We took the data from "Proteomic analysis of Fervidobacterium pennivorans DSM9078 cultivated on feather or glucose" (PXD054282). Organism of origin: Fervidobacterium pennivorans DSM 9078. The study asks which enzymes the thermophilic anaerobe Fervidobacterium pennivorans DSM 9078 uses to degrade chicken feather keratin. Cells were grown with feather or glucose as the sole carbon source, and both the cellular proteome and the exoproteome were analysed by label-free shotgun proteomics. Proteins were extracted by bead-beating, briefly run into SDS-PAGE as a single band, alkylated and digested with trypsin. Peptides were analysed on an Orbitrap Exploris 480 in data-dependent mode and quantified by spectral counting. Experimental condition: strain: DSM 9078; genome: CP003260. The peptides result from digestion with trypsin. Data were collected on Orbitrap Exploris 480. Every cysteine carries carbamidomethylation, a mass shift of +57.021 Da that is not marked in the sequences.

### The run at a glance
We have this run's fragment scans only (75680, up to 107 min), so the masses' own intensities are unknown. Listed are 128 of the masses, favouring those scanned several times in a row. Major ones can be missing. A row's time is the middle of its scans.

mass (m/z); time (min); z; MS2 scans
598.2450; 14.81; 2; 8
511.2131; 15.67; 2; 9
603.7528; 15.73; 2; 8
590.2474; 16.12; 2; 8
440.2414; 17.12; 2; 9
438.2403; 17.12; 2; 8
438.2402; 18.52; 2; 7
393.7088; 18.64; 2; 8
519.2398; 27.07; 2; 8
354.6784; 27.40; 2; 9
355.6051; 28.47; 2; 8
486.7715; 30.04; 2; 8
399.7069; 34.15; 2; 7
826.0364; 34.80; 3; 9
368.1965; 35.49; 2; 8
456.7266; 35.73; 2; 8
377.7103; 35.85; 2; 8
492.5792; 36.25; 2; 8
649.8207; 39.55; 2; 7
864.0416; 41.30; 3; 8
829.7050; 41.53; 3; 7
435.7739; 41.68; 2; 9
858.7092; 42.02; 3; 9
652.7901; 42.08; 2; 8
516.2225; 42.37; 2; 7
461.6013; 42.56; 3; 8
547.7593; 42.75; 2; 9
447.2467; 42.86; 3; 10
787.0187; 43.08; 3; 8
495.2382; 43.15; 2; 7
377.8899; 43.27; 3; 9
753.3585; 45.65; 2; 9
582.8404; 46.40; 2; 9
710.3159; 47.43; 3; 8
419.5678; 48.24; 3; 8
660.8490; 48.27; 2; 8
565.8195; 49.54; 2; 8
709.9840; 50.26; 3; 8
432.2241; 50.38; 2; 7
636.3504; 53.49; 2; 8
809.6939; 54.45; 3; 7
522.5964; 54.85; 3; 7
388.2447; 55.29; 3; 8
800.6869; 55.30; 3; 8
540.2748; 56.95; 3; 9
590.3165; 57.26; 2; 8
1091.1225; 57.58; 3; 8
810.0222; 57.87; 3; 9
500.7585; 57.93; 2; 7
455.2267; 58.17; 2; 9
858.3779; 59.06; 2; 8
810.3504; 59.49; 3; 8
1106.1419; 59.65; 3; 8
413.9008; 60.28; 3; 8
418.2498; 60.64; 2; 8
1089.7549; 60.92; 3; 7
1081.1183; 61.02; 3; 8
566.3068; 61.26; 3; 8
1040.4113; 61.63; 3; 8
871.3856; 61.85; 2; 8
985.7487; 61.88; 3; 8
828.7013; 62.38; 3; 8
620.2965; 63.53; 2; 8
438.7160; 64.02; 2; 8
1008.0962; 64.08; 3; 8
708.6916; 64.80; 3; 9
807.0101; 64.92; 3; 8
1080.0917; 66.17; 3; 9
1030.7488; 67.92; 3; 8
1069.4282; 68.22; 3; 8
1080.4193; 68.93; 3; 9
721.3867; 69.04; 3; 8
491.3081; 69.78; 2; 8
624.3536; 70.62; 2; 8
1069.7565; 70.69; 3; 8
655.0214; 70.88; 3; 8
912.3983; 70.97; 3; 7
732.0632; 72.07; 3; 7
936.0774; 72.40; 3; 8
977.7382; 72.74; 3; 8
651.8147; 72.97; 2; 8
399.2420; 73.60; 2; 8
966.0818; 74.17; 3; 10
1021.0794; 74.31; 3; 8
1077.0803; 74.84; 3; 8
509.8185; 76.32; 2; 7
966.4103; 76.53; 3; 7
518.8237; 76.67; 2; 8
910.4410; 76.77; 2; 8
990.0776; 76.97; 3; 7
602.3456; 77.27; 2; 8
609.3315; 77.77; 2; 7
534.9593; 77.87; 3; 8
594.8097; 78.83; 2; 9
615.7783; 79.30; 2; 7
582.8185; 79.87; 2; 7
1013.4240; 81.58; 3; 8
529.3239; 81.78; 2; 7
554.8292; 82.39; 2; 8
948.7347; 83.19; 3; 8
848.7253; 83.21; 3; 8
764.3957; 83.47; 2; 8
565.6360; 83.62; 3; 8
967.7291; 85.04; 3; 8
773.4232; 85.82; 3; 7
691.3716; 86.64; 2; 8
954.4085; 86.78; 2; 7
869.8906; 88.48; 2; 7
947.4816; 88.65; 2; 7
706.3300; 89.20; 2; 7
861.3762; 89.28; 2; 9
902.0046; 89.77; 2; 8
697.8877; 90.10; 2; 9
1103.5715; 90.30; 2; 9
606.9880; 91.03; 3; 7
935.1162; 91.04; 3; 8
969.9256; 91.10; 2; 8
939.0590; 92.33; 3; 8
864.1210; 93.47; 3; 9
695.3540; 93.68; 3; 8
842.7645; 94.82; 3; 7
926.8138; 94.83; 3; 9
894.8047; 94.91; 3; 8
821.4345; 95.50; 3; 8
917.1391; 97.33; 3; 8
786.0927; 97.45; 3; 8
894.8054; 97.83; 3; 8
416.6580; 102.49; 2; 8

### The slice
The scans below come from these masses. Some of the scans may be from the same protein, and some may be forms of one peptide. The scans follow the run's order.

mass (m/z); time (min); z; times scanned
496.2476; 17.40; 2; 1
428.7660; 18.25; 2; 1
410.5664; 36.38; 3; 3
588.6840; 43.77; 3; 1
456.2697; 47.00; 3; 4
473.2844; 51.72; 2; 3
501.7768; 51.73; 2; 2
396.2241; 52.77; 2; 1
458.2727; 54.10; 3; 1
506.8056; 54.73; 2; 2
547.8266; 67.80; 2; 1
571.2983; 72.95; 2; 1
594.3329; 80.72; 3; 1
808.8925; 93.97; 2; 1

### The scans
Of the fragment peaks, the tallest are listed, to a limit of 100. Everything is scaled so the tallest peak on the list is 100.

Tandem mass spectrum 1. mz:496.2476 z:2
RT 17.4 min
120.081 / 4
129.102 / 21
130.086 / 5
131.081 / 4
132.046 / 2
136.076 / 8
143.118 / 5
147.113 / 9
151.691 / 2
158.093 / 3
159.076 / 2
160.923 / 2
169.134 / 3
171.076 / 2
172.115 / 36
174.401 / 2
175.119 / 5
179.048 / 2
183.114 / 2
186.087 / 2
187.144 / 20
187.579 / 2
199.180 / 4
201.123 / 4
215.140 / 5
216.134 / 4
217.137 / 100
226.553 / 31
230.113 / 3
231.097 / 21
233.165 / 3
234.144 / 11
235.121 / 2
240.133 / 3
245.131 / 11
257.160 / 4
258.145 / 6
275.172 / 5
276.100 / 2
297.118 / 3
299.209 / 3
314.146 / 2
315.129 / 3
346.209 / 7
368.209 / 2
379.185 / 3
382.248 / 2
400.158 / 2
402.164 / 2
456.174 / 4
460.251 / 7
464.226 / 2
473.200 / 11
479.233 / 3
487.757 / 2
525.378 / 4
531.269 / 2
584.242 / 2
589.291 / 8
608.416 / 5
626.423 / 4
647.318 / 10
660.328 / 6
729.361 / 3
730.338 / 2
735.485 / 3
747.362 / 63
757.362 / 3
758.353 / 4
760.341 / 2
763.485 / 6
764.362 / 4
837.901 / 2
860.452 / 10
Ions assigned: 217.137 = a2 | 747.362 = y7 | 129.102 = y1-H2O | 245.131 = b2 | 860.452 = y8 | 147.113 = y1 | 589.291 = y5 | 460.251 = y4 | 346.209 = y3 | 258.145 = y2-NH3 | 660.328 = y6 | 275.172 = y2 | 130.086 = y1-NH3 | 201.123 = int(IS) | 257.160 = y2-H2O | 131.081 = int(SA-CO) | 315.129 = int(AEN) | 297.118 = int(AEN-H2O) | 158.093 = int(NA-CO) | 729.361 = y7-H2O | 186.087 = int(NA) | 402.164 = int(SAEN) | 730.338 = y7-NH3 | 314.146 = int(NAQ) | 159.076 = int(SA) | 183.114 = int(IS-H2O)
Match: MISAENAQK (0.99)
From: Zn-dependent protease-like protein (Ferpe_1908, H9UEL4)

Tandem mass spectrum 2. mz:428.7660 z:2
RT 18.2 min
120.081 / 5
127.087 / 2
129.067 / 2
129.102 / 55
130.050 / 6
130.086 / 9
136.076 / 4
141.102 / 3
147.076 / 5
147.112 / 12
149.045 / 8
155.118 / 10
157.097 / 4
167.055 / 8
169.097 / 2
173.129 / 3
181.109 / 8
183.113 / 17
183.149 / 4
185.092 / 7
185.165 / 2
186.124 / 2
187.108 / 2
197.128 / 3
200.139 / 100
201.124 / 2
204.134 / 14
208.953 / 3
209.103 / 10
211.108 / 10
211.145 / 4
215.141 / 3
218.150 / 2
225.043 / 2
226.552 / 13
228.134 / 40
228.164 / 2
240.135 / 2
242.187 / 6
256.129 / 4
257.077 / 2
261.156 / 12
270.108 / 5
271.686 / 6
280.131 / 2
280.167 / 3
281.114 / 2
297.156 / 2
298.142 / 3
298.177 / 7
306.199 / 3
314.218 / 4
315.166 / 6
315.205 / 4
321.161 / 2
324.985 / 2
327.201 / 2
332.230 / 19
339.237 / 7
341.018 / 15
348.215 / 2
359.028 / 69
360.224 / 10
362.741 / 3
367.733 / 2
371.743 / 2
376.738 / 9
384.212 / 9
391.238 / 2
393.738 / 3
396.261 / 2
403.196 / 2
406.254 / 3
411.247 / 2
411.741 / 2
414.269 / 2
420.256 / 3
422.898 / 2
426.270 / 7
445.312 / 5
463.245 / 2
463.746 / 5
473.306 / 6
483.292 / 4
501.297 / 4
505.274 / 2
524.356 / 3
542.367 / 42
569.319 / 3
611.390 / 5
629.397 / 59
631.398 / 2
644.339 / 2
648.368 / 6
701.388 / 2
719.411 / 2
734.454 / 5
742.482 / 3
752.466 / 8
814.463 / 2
Ions assigned: 200.139 = a2 | 629.397 = y6 | 129.102 = y1-H2O | 542.367 = y5 | 228.134 = b2 | 332.230 = y3 | 183.113 = int(LS-H2O) | 204.134 = y2 | 147.112 = y1 | 211.108 = b2-NH3 | 130.086 = y1-NH3 | 426.270 = int(SPLK) | 185.092 = int(SP) | 298.177 = int(LSP) | 339.237 = int(PLK) | 315.166 = b3 | 242.187 = int(LK) | 271.686 = y5²⁺ | 445.312 = y4 | 611.390 = y6-H2O | 157.097 = int(SP-CO) | 315.205 = y6²⁺ | 314.218 = y3-H2O | 183.149 = int(PL-CO) | 211.145 = int(PL) | 362.741 = y7-H2O²⁺ | 173.129 = int(LS-CO) | 306.199 = y6-H2O²⁺ | 742.482 = y7 | 298.142 = b3-NH3 | 420.256 = p-NH3²⁺ | 280.167 = int(LSP-H2O) | 186.124 = y2-H2O | 396.261 = int(PLKG) | 297.156 = b3-H2O | 327.201 = b6²⁺ | 187.108 = y2-NH3 | 201.124 = int(LS) | 371.743 = y7²⁺
Match: NLSPLKGK (0.99)
From: Zn-dependent protease-like protein (Ferpe_1908, H9UEL4)

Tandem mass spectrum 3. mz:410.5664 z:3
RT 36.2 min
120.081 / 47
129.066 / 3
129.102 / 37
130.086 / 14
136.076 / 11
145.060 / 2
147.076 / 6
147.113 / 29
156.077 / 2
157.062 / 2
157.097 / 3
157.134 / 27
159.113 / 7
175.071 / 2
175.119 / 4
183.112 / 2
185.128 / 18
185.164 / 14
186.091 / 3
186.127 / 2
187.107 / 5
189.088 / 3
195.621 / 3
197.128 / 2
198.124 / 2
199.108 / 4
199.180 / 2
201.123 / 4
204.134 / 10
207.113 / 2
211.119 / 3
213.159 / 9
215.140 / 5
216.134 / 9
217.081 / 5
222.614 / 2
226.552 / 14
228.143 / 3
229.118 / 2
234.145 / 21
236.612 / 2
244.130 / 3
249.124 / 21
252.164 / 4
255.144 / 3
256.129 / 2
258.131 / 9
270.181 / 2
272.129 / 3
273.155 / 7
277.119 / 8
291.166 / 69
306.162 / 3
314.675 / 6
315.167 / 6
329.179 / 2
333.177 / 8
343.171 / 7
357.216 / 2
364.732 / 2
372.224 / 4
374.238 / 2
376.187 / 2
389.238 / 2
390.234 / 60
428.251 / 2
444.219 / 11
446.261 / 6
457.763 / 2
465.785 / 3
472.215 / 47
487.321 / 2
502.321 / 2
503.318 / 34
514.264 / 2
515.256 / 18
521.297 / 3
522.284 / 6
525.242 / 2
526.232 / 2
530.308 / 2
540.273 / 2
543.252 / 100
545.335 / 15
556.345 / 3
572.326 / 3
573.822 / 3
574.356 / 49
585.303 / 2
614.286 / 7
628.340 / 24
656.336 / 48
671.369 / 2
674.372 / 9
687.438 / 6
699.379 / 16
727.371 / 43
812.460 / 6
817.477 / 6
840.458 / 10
Ions assigned: 543.252 = b5 | 291.166 = y3 | 390.234 = y4 | 574.356 = y6 | 656.336 = b6 | 472.215 = b4 | 727.371 = b7 | 129.102 = y1-H2O | 503.318 = y5 | 147.113 = y1 | 157.134 = int(AL-CO) | 628.340 = a6 | 234.145 = y2 | 515.256 = a5 | 185.128 = int(AL) | 699.379 = a7 | 130.086 = y1-NH3 | 185.164 = int(LV-CO) | 444.219 = a4 | 840.458 = b8 | 213.159 = int(LV) | 216.134 = y2-H2O | 343.171 = b3 | 273.155 = y3-H2O | 687.438 = y7 | 812.460 = a8 | 187.107 = y4-NH3²⁺ | 372.224 = y4-H2O | 252.164 = y5²⁺ | 228.143 = b2 | 272.129 = b5²⁺ | 211.119 = b2-NH3 | 244.130 = int(VGS) | 195.621 = y4²⁺ | 556.345 = y6-H2O | 157.097 = int(VG) | 145.060 = int(GS) | 236.612 = b4²⁺ | 270.181 = int(LVG) | 525.242 = b5-H2O
Match: ARDEALALVGSK (0.99)
From: Zn-dependent protease-like protein (Ferpe_1908, H9UEL4)

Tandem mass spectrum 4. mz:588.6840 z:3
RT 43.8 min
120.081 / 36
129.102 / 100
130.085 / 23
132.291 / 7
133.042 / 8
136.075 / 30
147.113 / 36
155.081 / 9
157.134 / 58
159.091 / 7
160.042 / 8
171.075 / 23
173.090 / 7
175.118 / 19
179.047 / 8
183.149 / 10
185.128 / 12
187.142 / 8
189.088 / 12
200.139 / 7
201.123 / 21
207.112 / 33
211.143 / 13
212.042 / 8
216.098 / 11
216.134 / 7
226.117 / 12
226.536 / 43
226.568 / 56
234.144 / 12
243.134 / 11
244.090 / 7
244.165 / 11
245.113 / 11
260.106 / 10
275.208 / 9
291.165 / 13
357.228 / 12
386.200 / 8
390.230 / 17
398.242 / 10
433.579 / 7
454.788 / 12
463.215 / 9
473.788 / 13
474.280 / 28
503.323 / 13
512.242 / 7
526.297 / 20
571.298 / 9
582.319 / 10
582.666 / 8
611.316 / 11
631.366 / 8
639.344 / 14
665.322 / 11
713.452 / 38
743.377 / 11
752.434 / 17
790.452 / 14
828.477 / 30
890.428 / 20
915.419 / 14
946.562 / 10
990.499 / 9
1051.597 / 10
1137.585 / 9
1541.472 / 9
Ions assigned: 129.102 = y1-H2O | 157.134 = a2 | 713.452 = y7 | 147.113 = y1 | 828.477 = y8 | 130.085 = y1-NH3 | 526.297 = b10²⁺ | 752.434 = b7 | 390.230 = y4 | 790.452 = y15²⁺ | 291.165 = y3 | 503.323 = y5 | 185.128 = b2 | 357.228 = y7²⁺ | 234.144 = y2 | 1051.597 = b10 | 631.366 = b12²⁺ | 216.134 = y2-H2O
Match: AIGRKPEAIDPILVGSK (0.99)
From: Zn-dependent protease-like protein (Ferpe_1908, H9UEL4)

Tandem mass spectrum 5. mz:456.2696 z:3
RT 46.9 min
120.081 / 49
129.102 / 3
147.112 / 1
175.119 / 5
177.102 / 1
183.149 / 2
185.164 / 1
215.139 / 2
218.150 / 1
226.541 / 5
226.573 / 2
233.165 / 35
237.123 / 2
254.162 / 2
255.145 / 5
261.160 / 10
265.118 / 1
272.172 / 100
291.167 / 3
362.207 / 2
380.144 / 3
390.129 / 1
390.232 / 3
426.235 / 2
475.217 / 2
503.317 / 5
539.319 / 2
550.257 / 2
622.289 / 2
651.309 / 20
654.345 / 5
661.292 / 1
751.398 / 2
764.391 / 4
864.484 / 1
Against scan 4, the neutral mass is about 397.24 Da lighter. The peaks in common include that scan's y1, y3, y4 and y5. Shifted by that mass: scan 4's b10 to 654.345 (b6 here).
Ions assigned: 261.160 = b5-H2O²⁺ | 503.317 = y5 | 654.345 = b6 | 291.167 = y3 | 390.232 = y4 | 129.102 = y1-H2O | 751.398 = b7 | 539.319 = b5 | 426.235 = b4 | 147.112 = y1 | 864.484 = b8
Match: KPEAIDPILVGSK (0.90)
From: Zn-dependent protease-like protein (Ferpe_1908, H9UEL4)

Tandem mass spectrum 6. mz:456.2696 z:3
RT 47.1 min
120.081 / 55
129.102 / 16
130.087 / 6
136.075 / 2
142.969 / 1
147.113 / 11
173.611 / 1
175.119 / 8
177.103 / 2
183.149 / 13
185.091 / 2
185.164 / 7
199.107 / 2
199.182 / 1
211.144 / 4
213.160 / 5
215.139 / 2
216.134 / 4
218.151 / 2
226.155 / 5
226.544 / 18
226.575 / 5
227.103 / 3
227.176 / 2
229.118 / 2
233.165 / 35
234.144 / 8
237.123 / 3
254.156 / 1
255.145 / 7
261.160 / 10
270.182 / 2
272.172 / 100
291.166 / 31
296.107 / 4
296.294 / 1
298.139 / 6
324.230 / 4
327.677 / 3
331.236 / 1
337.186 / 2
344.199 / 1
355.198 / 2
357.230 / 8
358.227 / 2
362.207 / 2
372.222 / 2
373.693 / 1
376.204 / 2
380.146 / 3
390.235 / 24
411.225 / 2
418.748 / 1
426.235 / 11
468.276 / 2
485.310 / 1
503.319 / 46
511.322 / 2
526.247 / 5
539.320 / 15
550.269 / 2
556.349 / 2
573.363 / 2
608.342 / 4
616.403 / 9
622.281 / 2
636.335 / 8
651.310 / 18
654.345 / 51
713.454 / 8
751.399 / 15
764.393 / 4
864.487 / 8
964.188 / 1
The same precursor as scan 5 and at about the same time. The peaks in common include that scan's b5, b6, b7, b8, y1, y3, y4 and y5.
Ions assigned: 654.345 = b6 | 503.319 = y5 | 291.166 = y3 | 390.235 = y4 | 129.102 = y1-H2O | 539.320 = b5 | 751.399 = b7 | 183.149 = int(PI-CO) | 147.113 = y1 | 426.235 = b4 | 261.160 = b5-H2O²⁺ | 616.403 = y6 | 357.230 = y7²⁺ | 864.487 = b8 | 636.335 = b6-H2O | 234.144 = y2 | 713.454 = y7 | 185.164 = int(LV-CO) | 298.139 = int(PEA) | 130.087 = y1-NH3 | 526.247 = int(PEAID) | 226.155 = b2 | 213.160 = int(LV) | 216.134 = y2-H2O | 211.144 = int(PI) | 324.230 = int(PIL) | 327.677 = b6²⁺ | 227.103 = int(PE) | 229.118 = int(ID) | 355.198 = b3 | 337.186 = b3-H2O | 376.204 = b7²⁺ | 270.182 = int(LVG) | 411.225 = int(PEAI) | 199.107 = int(PE-CO) | 511.322 = a5 | 227.176 = int(IL) | 372.222 = y4-H2O | 485.310 = y5-H2O | 199.182 = int(IL-CO)
Match: KPEAIDPILVGSK (0.99)
From: Zn-dependent protease-like protein (Ferpe_1908, H9UEL4)

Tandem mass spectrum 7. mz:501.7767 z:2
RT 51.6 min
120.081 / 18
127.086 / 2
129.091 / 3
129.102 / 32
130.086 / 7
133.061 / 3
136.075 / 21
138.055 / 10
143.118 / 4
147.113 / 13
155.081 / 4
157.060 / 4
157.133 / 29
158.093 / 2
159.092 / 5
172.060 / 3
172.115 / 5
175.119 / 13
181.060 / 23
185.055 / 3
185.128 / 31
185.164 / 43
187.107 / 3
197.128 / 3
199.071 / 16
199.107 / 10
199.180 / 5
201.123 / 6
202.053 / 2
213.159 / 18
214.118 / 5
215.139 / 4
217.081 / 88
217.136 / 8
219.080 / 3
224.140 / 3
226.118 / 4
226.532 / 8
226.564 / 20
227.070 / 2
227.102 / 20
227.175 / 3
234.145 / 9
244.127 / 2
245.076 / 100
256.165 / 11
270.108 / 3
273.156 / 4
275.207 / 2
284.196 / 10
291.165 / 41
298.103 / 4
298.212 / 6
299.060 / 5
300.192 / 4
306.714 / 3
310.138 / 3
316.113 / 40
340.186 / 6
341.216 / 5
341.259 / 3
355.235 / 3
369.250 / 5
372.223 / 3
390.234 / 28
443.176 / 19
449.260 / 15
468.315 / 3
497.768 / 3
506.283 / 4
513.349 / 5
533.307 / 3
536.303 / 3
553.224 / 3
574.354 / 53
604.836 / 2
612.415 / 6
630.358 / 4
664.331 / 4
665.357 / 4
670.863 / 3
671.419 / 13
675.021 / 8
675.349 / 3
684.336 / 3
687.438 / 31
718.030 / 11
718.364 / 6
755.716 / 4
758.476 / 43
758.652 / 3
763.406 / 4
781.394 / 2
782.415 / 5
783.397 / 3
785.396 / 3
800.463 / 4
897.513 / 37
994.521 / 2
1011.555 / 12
Compared with scan 3, this peptide measures about 227.14 Da lighter. Recurring here: scan 3's y1, y2, y3, y4, y6 and y7. Shifted by that mass: that scan's b4 to 245.076 (b2 here), b5 to 316.113 (b3 here).
Ions assigned: 245.076 = b2 | 217.081 = a2 | 574.354 = y6 | 758.476 = y8 | 185.164 = int(LV-CO) | 291.165 = y3 | 316.113 = b3 | 129.102 = y1-H2O | 185.128 = int(AL) | 687.438 = y7 | 157.133 = int(AL-CO) | 390.234 = y4 | 213.159 = int(LV) | 147.113 = y1 | 256.165 = int(ALA) | 284.196 = int(ALV) | 234.145 = y2 | 130.086 = y1-NH3 | 298.212 = int(LAL) | 369.250 = int(ALAL) | 341.216 = int(ALVG) | 226.118 = int(VGS-H2O) | 298.103 = b3-H2O | 273.156 = y3-H2O | 372.223 = y4-H2O | 244.127 = int(VGS)
Match: DEALALVGSK (0.99)
From: Zn-dependent protease-like protein (Ferpe_1908, H9UEL4)

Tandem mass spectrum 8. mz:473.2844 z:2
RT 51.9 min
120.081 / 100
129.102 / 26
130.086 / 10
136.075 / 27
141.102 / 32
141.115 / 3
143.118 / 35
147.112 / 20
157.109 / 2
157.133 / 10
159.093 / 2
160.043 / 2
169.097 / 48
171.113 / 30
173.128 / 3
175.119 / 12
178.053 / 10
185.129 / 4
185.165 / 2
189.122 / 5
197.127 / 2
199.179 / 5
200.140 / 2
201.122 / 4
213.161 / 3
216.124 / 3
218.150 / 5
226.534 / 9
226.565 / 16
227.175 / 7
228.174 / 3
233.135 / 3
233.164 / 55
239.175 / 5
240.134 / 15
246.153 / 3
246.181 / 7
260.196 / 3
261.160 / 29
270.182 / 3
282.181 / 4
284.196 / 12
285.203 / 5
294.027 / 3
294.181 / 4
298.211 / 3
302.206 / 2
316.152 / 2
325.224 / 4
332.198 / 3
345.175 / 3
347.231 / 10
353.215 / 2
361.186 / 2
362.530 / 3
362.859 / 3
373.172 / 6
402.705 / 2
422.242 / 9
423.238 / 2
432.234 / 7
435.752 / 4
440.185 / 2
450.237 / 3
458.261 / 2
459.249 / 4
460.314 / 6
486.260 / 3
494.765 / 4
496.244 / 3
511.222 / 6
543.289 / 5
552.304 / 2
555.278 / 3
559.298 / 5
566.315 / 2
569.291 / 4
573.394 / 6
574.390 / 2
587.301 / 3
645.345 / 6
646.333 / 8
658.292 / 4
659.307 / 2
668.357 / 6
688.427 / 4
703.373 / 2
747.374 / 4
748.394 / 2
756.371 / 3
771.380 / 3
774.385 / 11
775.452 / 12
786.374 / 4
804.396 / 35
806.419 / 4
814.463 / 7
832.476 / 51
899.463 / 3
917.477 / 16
Ions assigned: 832.476 = y8 | 143.118 = a2 | 171.113 = b2 | 129.102 = y1-H2O | 147.112 = y1 | 240.134 = b3-H2O | 775.452 = y7 | 347.231 = y3 | 130.086 = y1-NH3 | 814.463 = y8-H2O | 246.181 = y2 | 460.314 = y4 | 373.172 = b4 | 573.394 = y5 | 688.427 = y6 | 486.260 = b5 | 345.175 = a4 | 458.261 = a5 | 316.152 = int(SDI)
Match: IGSDILTVK (0.99)
From: Zn-dependent protease-like protein (Ferpe_1908, H9UEL4)

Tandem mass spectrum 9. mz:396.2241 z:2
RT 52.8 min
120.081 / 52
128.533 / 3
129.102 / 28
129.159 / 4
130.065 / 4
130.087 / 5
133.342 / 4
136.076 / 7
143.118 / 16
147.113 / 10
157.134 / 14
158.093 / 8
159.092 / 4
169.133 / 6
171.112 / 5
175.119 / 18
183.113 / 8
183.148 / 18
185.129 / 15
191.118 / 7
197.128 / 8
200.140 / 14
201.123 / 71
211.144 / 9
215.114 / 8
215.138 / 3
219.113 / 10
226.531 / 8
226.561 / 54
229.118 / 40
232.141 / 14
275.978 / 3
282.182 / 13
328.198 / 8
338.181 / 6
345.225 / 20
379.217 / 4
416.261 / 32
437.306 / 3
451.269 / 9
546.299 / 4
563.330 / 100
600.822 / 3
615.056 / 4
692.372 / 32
Ions assigned: 563.330 = y5 | 201.123 = a2 | 120.081 = F immonium | 229.118 = b2 | 692.372 = y6 | 416.261 = y4 | 345.225 = y3 | 175.119 = y1 | 143.118 = int(IG-CO) | 185.129 = int(AI) | 157.134 = int(AI-CO) | 232.141 = y2 | 219.113 = int(FA) | 215.114 = y2-NH3 | 328.198 = y3-NH3 | 158.093 = y1-NH3 | 191.118 = int(FA-CO) | 171.112 = int(IG) | 546.299 = y5-NH3
Match: VEFAIGR (0.99)
From: Zn-dependent protease-like protein (Ferpe_1908, H9UEL4)

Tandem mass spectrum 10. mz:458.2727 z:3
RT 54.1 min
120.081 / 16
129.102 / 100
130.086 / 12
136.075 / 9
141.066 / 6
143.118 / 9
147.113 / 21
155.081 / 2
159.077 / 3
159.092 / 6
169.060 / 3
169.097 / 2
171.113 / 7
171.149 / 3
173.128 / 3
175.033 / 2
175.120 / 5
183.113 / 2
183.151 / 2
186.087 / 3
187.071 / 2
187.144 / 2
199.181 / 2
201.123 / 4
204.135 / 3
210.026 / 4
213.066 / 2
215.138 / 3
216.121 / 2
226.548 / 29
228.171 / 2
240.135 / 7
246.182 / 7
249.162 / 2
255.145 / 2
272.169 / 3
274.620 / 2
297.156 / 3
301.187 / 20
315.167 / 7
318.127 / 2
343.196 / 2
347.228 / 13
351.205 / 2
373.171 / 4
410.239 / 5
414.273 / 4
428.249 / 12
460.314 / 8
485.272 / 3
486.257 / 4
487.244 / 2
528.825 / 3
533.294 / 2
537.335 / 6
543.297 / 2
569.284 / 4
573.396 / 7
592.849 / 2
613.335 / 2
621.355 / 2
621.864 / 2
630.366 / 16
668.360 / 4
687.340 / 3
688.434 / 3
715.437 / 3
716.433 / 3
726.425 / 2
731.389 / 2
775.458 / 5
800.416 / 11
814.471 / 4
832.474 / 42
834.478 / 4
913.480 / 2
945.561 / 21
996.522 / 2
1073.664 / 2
Compared with scan 8, this peptide measures about 427.24 Da heavier. Shared peaks include that scan's y1, y2, y3, y4, y5, y6, y7 and y8. Shifted by that mass: that scan's b4 to 800.416 (b8 here).
Ions assigned: 129.102 = y1-H2O | 832.474 = y8 | 147.113 = y1 | 945.561 = y9 | 630.366 = y12²⁺ | 347.228 = y3 | 428.249 = b4 | 130.086 = y1-NH3 | 800.416 = b8 | 143.118 = a2 | 460.314 = y4 | 171.113 = b2 | 573.396 = y5 | 246.182 = y2 | 315.167 = int(GEK) | 537.335 = y10²⁺ | 775.458 = y7 | 410.239 = b4-H2O | 373.171 = int(IGSD) | 201.123 = int(TV) | 668.360 = b7-NH3 | 814.471 = y8-H2O | 159.077 = int(GE-CO) | 173.128 = int(TV-CO) | 215.138 = int(LT) | 169.060 = int(GE-H2O) | 297.156 = int(GEK-H2O) | 528.825 = y10-NH3²⁺ | 688.434 = y6 | 187.144 = int(LT-CO) | 228.171 = y2-H2O | 592.849 = y11-H2O²⁺ | 183.113 = int(TV-H2O) | 1073.664 = y10 | 621.355 = y12-H2O²⁺ | 187.071 = int(GE) | 343.196 = b7²⁺
Match: IGEKIGSDILTVK (0.99)
From: Zn-dependent protease-like protein (Ferpe_1908, H9UEL4)

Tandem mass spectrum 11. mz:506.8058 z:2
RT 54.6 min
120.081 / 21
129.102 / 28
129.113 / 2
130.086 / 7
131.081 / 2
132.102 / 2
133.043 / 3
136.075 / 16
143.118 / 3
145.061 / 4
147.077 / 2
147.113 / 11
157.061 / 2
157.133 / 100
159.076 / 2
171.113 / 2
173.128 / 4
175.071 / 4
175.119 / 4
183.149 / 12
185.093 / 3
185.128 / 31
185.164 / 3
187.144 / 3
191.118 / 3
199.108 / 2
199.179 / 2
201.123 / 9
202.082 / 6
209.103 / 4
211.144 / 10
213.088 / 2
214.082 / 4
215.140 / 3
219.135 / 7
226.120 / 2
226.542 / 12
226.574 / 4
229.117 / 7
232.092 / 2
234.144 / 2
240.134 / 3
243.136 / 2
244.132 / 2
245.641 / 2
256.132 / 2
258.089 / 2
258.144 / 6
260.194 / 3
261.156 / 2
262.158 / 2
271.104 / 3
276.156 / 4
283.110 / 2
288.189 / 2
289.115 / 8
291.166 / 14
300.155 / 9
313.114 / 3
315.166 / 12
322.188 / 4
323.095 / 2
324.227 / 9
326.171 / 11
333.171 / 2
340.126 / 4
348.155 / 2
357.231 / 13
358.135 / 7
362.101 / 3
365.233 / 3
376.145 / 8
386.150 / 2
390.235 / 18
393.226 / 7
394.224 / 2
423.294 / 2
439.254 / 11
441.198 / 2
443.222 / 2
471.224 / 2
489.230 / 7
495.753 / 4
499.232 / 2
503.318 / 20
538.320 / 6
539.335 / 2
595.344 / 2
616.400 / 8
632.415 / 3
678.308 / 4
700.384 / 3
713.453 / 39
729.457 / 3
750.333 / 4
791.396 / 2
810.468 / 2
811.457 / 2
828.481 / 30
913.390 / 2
Relative to scan 5, this peptide measures about 354.19 Da lighter. Recurring here: scan 5's y1, y3, y4 and y5. Shifted by that mass: scan 5's b5 to 185.128 (b2 here), b6 to 300.155 (b3 here).
Ions assigned: 157.133 = a2 | 713.453 = y7 | 185.128 = b2 | 828.481 = y8 | 129.102 = y1-H2O | 503.318 = y5 | 390.235 = y4 | 291.166 = y3 | 357.231 = y7²⁺ | 183.149 = int(PI-CO) | 147.113 = y1 | 326.171 = int(IDP) | 439.254 = int(IDPI) | 211.144 = int(PI) | 201.123 = int(ID-CO) | 324.227 = int(PIL) | 300.155 = b3 | 616.400 = y6 | 229.117 = int(ID) | 130.086 = y1-NH3 | 145.061 = int(GS) | 185.093 = int(DP-CO) | 423.294 = int(PILV) | 213.088 = int(DP) | 810.468 = y8-H2O | 234.144 = y2 | 811.457 = y8-NH3
Match: AIDPILVGSK (0.99)
From: Zn-dependent protease-like protein (Ferpe_1908, H9UEL4)

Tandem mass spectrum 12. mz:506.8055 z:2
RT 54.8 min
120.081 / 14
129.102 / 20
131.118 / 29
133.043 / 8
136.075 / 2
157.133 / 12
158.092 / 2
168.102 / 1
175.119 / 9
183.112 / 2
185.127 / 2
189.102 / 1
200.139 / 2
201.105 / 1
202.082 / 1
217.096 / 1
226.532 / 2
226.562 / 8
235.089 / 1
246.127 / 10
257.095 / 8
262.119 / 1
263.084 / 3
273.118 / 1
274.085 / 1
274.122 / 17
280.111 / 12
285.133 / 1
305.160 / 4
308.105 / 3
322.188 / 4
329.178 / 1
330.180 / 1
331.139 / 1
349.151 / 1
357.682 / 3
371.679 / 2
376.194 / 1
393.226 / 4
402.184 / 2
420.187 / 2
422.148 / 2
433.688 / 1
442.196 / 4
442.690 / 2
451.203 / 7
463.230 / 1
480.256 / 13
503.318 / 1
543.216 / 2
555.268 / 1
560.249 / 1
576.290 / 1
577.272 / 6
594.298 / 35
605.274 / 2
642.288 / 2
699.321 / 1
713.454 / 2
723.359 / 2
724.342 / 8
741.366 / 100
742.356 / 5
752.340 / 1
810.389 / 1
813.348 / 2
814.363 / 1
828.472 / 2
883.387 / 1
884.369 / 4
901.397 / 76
Ions assigned: 129.102 = y1-H2O | 157.133 = a2 | 185.127 = b2 | 713.454 = y7 | 828.472 = y8 | 503.318 = y5
Match: AIDPILVGSK (0.30); else something unlisted (0.70)
From: Zn-dependent protease-like protein (Ferpe_1908, H9UEL4), if the peptide is right

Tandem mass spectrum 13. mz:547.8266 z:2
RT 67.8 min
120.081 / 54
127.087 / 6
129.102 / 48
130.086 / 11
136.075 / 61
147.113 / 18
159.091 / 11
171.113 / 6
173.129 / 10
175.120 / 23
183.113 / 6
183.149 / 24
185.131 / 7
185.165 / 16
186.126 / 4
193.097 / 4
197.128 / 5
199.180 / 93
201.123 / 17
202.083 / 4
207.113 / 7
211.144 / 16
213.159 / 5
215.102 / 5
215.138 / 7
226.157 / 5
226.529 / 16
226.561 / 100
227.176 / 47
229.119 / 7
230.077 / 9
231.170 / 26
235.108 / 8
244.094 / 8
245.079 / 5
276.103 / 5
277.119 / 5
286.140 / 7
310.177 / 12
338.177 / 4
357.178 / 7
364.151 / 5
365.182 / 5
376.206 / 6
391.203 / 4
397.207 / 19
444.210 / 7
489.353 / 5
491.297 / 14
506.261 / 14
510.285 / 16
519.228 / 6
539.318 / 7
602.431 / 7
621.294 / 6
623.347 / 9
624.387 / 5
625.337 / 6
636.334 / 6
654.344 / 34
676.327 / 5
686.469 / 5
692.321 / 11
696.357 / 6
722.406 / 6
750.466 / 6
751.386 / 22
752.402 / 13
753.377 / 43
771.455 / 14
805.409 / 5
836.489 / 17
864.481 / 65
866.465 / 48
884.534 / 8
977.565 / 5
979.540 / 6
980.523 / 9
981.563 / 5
Against scan 5, this peptide measures about 272.15 Da lighter. The peaks in common include that scan's b5, b6 and b8. Moved by the same mass: scan 5's y5 to 231.170 (y2 here).
Ions assigned: 864.481 = b8 | 654.344 = b6 | 231.170 = y2 | 836.489 = a8 | 539.318 = b5 | 636.334 = b6-H2O | 376.206 = b7²⁺ | 977.565 = b9 | 226.157 = b2 | 213.159 = y2-H2O
Match: KPEAIDPILV (0.85); else something unlisted (0.15)
From: Zn-dependent protease-like protein (Ferpe_1908, H9UEL4)

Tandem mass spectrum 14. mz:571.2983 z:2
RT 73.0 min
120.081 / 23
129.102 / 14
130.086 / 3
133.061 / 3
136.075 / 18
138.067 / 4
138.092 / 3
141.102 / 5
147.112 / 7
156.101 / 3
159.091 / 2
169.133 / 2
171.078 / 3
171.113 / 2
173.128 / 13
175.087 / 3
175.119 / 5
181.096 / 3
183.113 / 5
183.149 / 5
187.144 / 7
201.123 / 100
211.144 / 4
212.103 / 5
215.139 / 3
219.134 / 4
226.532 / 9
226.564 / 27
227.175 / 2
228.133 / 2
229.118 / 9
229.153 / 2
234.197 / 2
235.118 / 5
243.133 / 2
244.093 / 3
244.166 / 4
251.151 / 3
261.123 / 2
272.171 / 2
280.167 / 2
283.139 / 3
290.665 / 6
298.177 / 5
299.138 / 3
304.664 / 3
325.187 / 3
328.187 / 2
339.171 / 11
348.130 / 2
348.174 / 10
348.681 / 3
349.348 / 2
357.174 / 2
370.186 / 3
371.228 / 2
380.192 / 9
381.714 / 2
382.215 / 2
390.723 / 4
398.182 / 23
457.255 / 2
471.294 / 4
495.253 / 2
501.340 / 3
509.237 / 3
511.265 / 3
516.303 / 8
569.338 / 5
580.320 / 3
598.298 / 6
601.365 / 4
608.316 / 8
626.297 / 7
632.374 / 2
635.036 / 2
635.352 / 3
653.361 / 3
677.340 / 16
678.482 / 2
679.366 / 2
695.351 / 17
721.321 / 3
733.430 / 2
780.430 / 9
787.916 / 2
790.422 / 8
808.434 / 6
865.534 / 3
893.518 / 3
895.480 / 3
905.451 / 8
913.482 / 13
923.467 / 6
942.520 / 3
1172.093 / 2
Ions assigned: 201.123 = a2 | 398.182 = int(PYH) | 136.075 = Y immonium | 695.351 = int(PYHPLS) | 913.482 = y8 | 229.118 = b2 | 516.303 = y5 | 608.316 = int(PYHPL) | 905.451 = b8-H2O | 626.297 = b5 | 923.467 = b8 | 598.298 = a5 | 298.177 = a3 | 219.134 = y2 | 635.352 = y6-H2O | 653.361 = y6 | 895.480 = y8-H2O | 511.265 = int(LPYH)
Match: DLPYHPLSIS (0.45); else something unlisted (0.55)
From: Zn-dependent protease-like protein (Ferpe_1908, H9UEL4), if the peptide is right

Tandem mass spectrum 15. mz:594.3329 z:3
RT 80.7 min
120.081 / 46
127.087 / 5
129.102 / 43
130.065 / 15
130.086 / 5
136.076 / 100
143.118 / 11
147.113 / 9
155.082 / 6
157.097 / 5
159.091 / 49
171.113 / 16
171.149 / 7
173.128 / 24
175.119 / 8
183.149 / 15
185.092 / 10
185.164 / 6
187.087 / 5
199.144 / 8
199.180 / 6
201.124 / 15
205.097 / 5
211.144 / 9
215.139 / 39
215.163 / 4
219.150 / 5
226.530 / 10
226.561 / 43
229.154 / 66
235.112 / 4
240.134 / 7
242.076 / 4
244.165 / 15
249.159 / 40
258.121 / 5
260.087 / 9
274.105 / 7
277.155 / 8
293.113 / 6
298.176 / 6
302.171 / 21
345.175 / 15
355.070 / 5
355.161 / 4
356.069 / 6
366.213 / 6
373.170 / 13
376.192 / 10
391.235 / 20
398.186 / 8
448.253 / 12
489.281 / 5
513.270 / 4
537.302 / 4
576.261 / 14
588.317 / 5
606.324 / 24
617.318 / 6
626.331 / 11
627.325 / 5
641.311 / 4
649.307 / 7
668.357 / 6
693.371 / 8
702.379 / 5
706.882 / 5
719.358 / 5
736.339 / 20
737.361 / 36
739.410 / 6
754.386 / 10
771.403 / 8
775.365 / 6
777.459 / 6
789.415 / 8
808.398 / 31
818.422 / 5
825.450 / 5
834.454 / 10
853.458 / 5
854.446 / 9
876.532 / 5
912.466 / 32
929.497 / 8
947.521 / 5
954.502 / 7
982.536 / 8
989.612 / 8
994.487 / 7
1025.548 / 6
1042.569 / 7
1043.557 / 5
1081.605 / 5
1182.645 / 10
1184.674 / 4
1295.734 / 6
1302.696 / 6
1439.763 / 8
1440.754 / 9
Relative to scan 8, this peptide measures about 835.42 Da heavier. Recurring here: scan 8's b2 and b4. Shifted by that mass: scan 8's y1 to 982.536 (y8 here), y2 to 1081.605 (y9 here), y3 to 1182.645 (y10 here), y4 to 1295.734 (y11 here).
Ions assigned: 136.076 = Y immonium | 229.154 = y2 | 171.113 = b2 | 345.175 = a4 | 373.170 = b4 | 626.331 = y5 | 143.118 = a2 | 1182.645 = y10 | 834.454 = y15²⁺ | 854.446 = y7 | 211.144 = y2-H2O | 260.087 = int(GSD) | 982.536 = y8 | 1042.569 = b10 | 240.134 = b3-H2O | 1025.548 = b10-NH3 | 1295.734 = y11 | 366.213 = y3 | 739.410 = y6 | 1081.605 = y9 | 825.450 = b15²⁺ | 242.076 = int(GSD-H2O) | 355.161 = b4-H2O
Match: IGSDILTVKDLPYHPL (0.99)
From: Zn-dependent protease-like protein (Ferpe_1908, H9UEL4)

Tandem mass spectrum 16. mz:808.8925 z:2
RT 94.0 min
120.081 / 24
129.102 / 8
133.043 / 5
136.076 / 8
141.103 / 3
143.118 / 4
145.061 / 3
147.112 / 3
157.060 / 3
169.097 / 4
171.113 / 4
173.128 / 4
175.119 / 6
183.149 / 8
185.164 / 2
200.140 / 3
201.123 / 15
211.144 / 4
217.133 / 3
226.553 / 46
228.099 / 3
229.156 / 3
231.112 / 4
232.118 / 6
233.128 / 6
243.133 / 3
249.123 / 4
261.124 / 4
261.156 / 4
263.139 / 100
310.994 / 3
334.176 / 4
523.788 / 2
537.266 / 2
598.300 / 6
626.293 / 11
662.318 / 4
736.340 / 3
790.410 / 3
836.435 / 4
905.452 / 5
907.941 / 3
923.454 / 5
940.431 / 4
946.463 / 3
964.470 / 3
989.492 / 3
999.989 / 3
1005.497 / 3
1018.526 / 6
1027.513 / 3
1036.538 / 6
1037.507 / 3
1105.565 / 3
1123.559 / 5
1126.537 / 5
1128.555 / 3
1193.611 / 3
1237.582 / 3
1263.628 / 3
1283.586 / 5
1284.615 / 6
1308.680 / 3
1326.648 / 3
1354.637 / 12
Ions assigned: 263.139 = y2 | 120.081 = F immonium | 201.123 = a2 | 1354.637 = b12 | 626.293 = b5 | 136.076 = Y immonium | 183.149 = int(LP-CO) | 233.128 = int(PY-CO) | 598.300 = a5 | 1018.526 = b9-H2O | 1036.538 = b9 | 1283.586 = b11 | 133.043 = C(cam) immonium | 923.454 = b8 | 1123.559 = b10 | 905.452 = b8-H2O | 211.144 = int(LP) | 836.435 = b7 | 261.124 = int(PY) | 334.176 = y3 | 169.097 = int(AP) | 1326.648 = a12 | 141.103 = int(AP-CO) | 1128.555 = y10 | 1105.565 = b10-H2O
Match: DLPYHPLSISCAPF (0.99)
From: Zn-dependent protease-like protein (Ferpe_1908, H9UEL4)

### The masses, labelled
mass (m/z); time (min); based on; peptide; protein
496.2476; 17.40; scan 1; MISAENAQK; Zn-dependent protease-like protein (H9UEL4)
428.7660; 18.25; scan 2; NLSPLKGK; Zn-dependent protease-like protein (H9UEL4)
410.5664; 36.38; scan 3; ARDEALALVGSK; Zn-dependent protease-like protein (H9UEL4)
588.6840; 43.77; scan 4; AIGRKPEAIDPILVGSK; Zn-dependent protease-like protein (H9UEL4)
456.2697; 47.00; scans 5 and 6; KPEAIDPILVGSK; Zn-dependent protease-like protein (H9UEL4)
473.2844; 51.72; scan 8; IGSDILTVK; Zn-dependent protease-like protein (H9UEL4)
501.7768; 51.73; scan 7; DEALALVGSK; Zn-dependent protease-like protein (H9UEL4)
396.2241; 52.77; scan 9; VEFAIGR; Zn-dependent protease-like protein (H9UEL4)
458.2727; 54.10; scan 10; IGEKIGSDILTVK; Zn-dependent protease-like protein (H9UEL4)
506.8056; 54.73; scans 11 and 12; AIDPILVGSK; Zn-dependent protease-like protein (H9UEL4)
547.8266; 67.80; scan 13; KPEAIDPILV; Zn-dependent protease-like protein (H9UEL4)
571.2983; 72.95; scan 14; DLPYHPLSIS (only a guess); Zn-dependent protease-like protein (H9UEL4), if the peptide is right
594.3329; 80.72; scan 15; IGSDILTVKDLPYHPL; Zn-dependent protease-like protein (H9UEL4)
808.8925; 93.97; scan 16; DLPYHPLSISCAPF; Zn-dependent protease-like protein (H9UEL4)

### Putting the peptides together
- Scans 1, 2, 3, 4, 5, 6, 7, 8, 9, 10, 11, 13, 15 and 16: 13 peptides of Zn-dependent protease-like protein (Ferpe_1908, H9UEL4). These scans cover residues 184-215 and 241-284 of its 435 residues. Scans 12 and 14 may belong here too.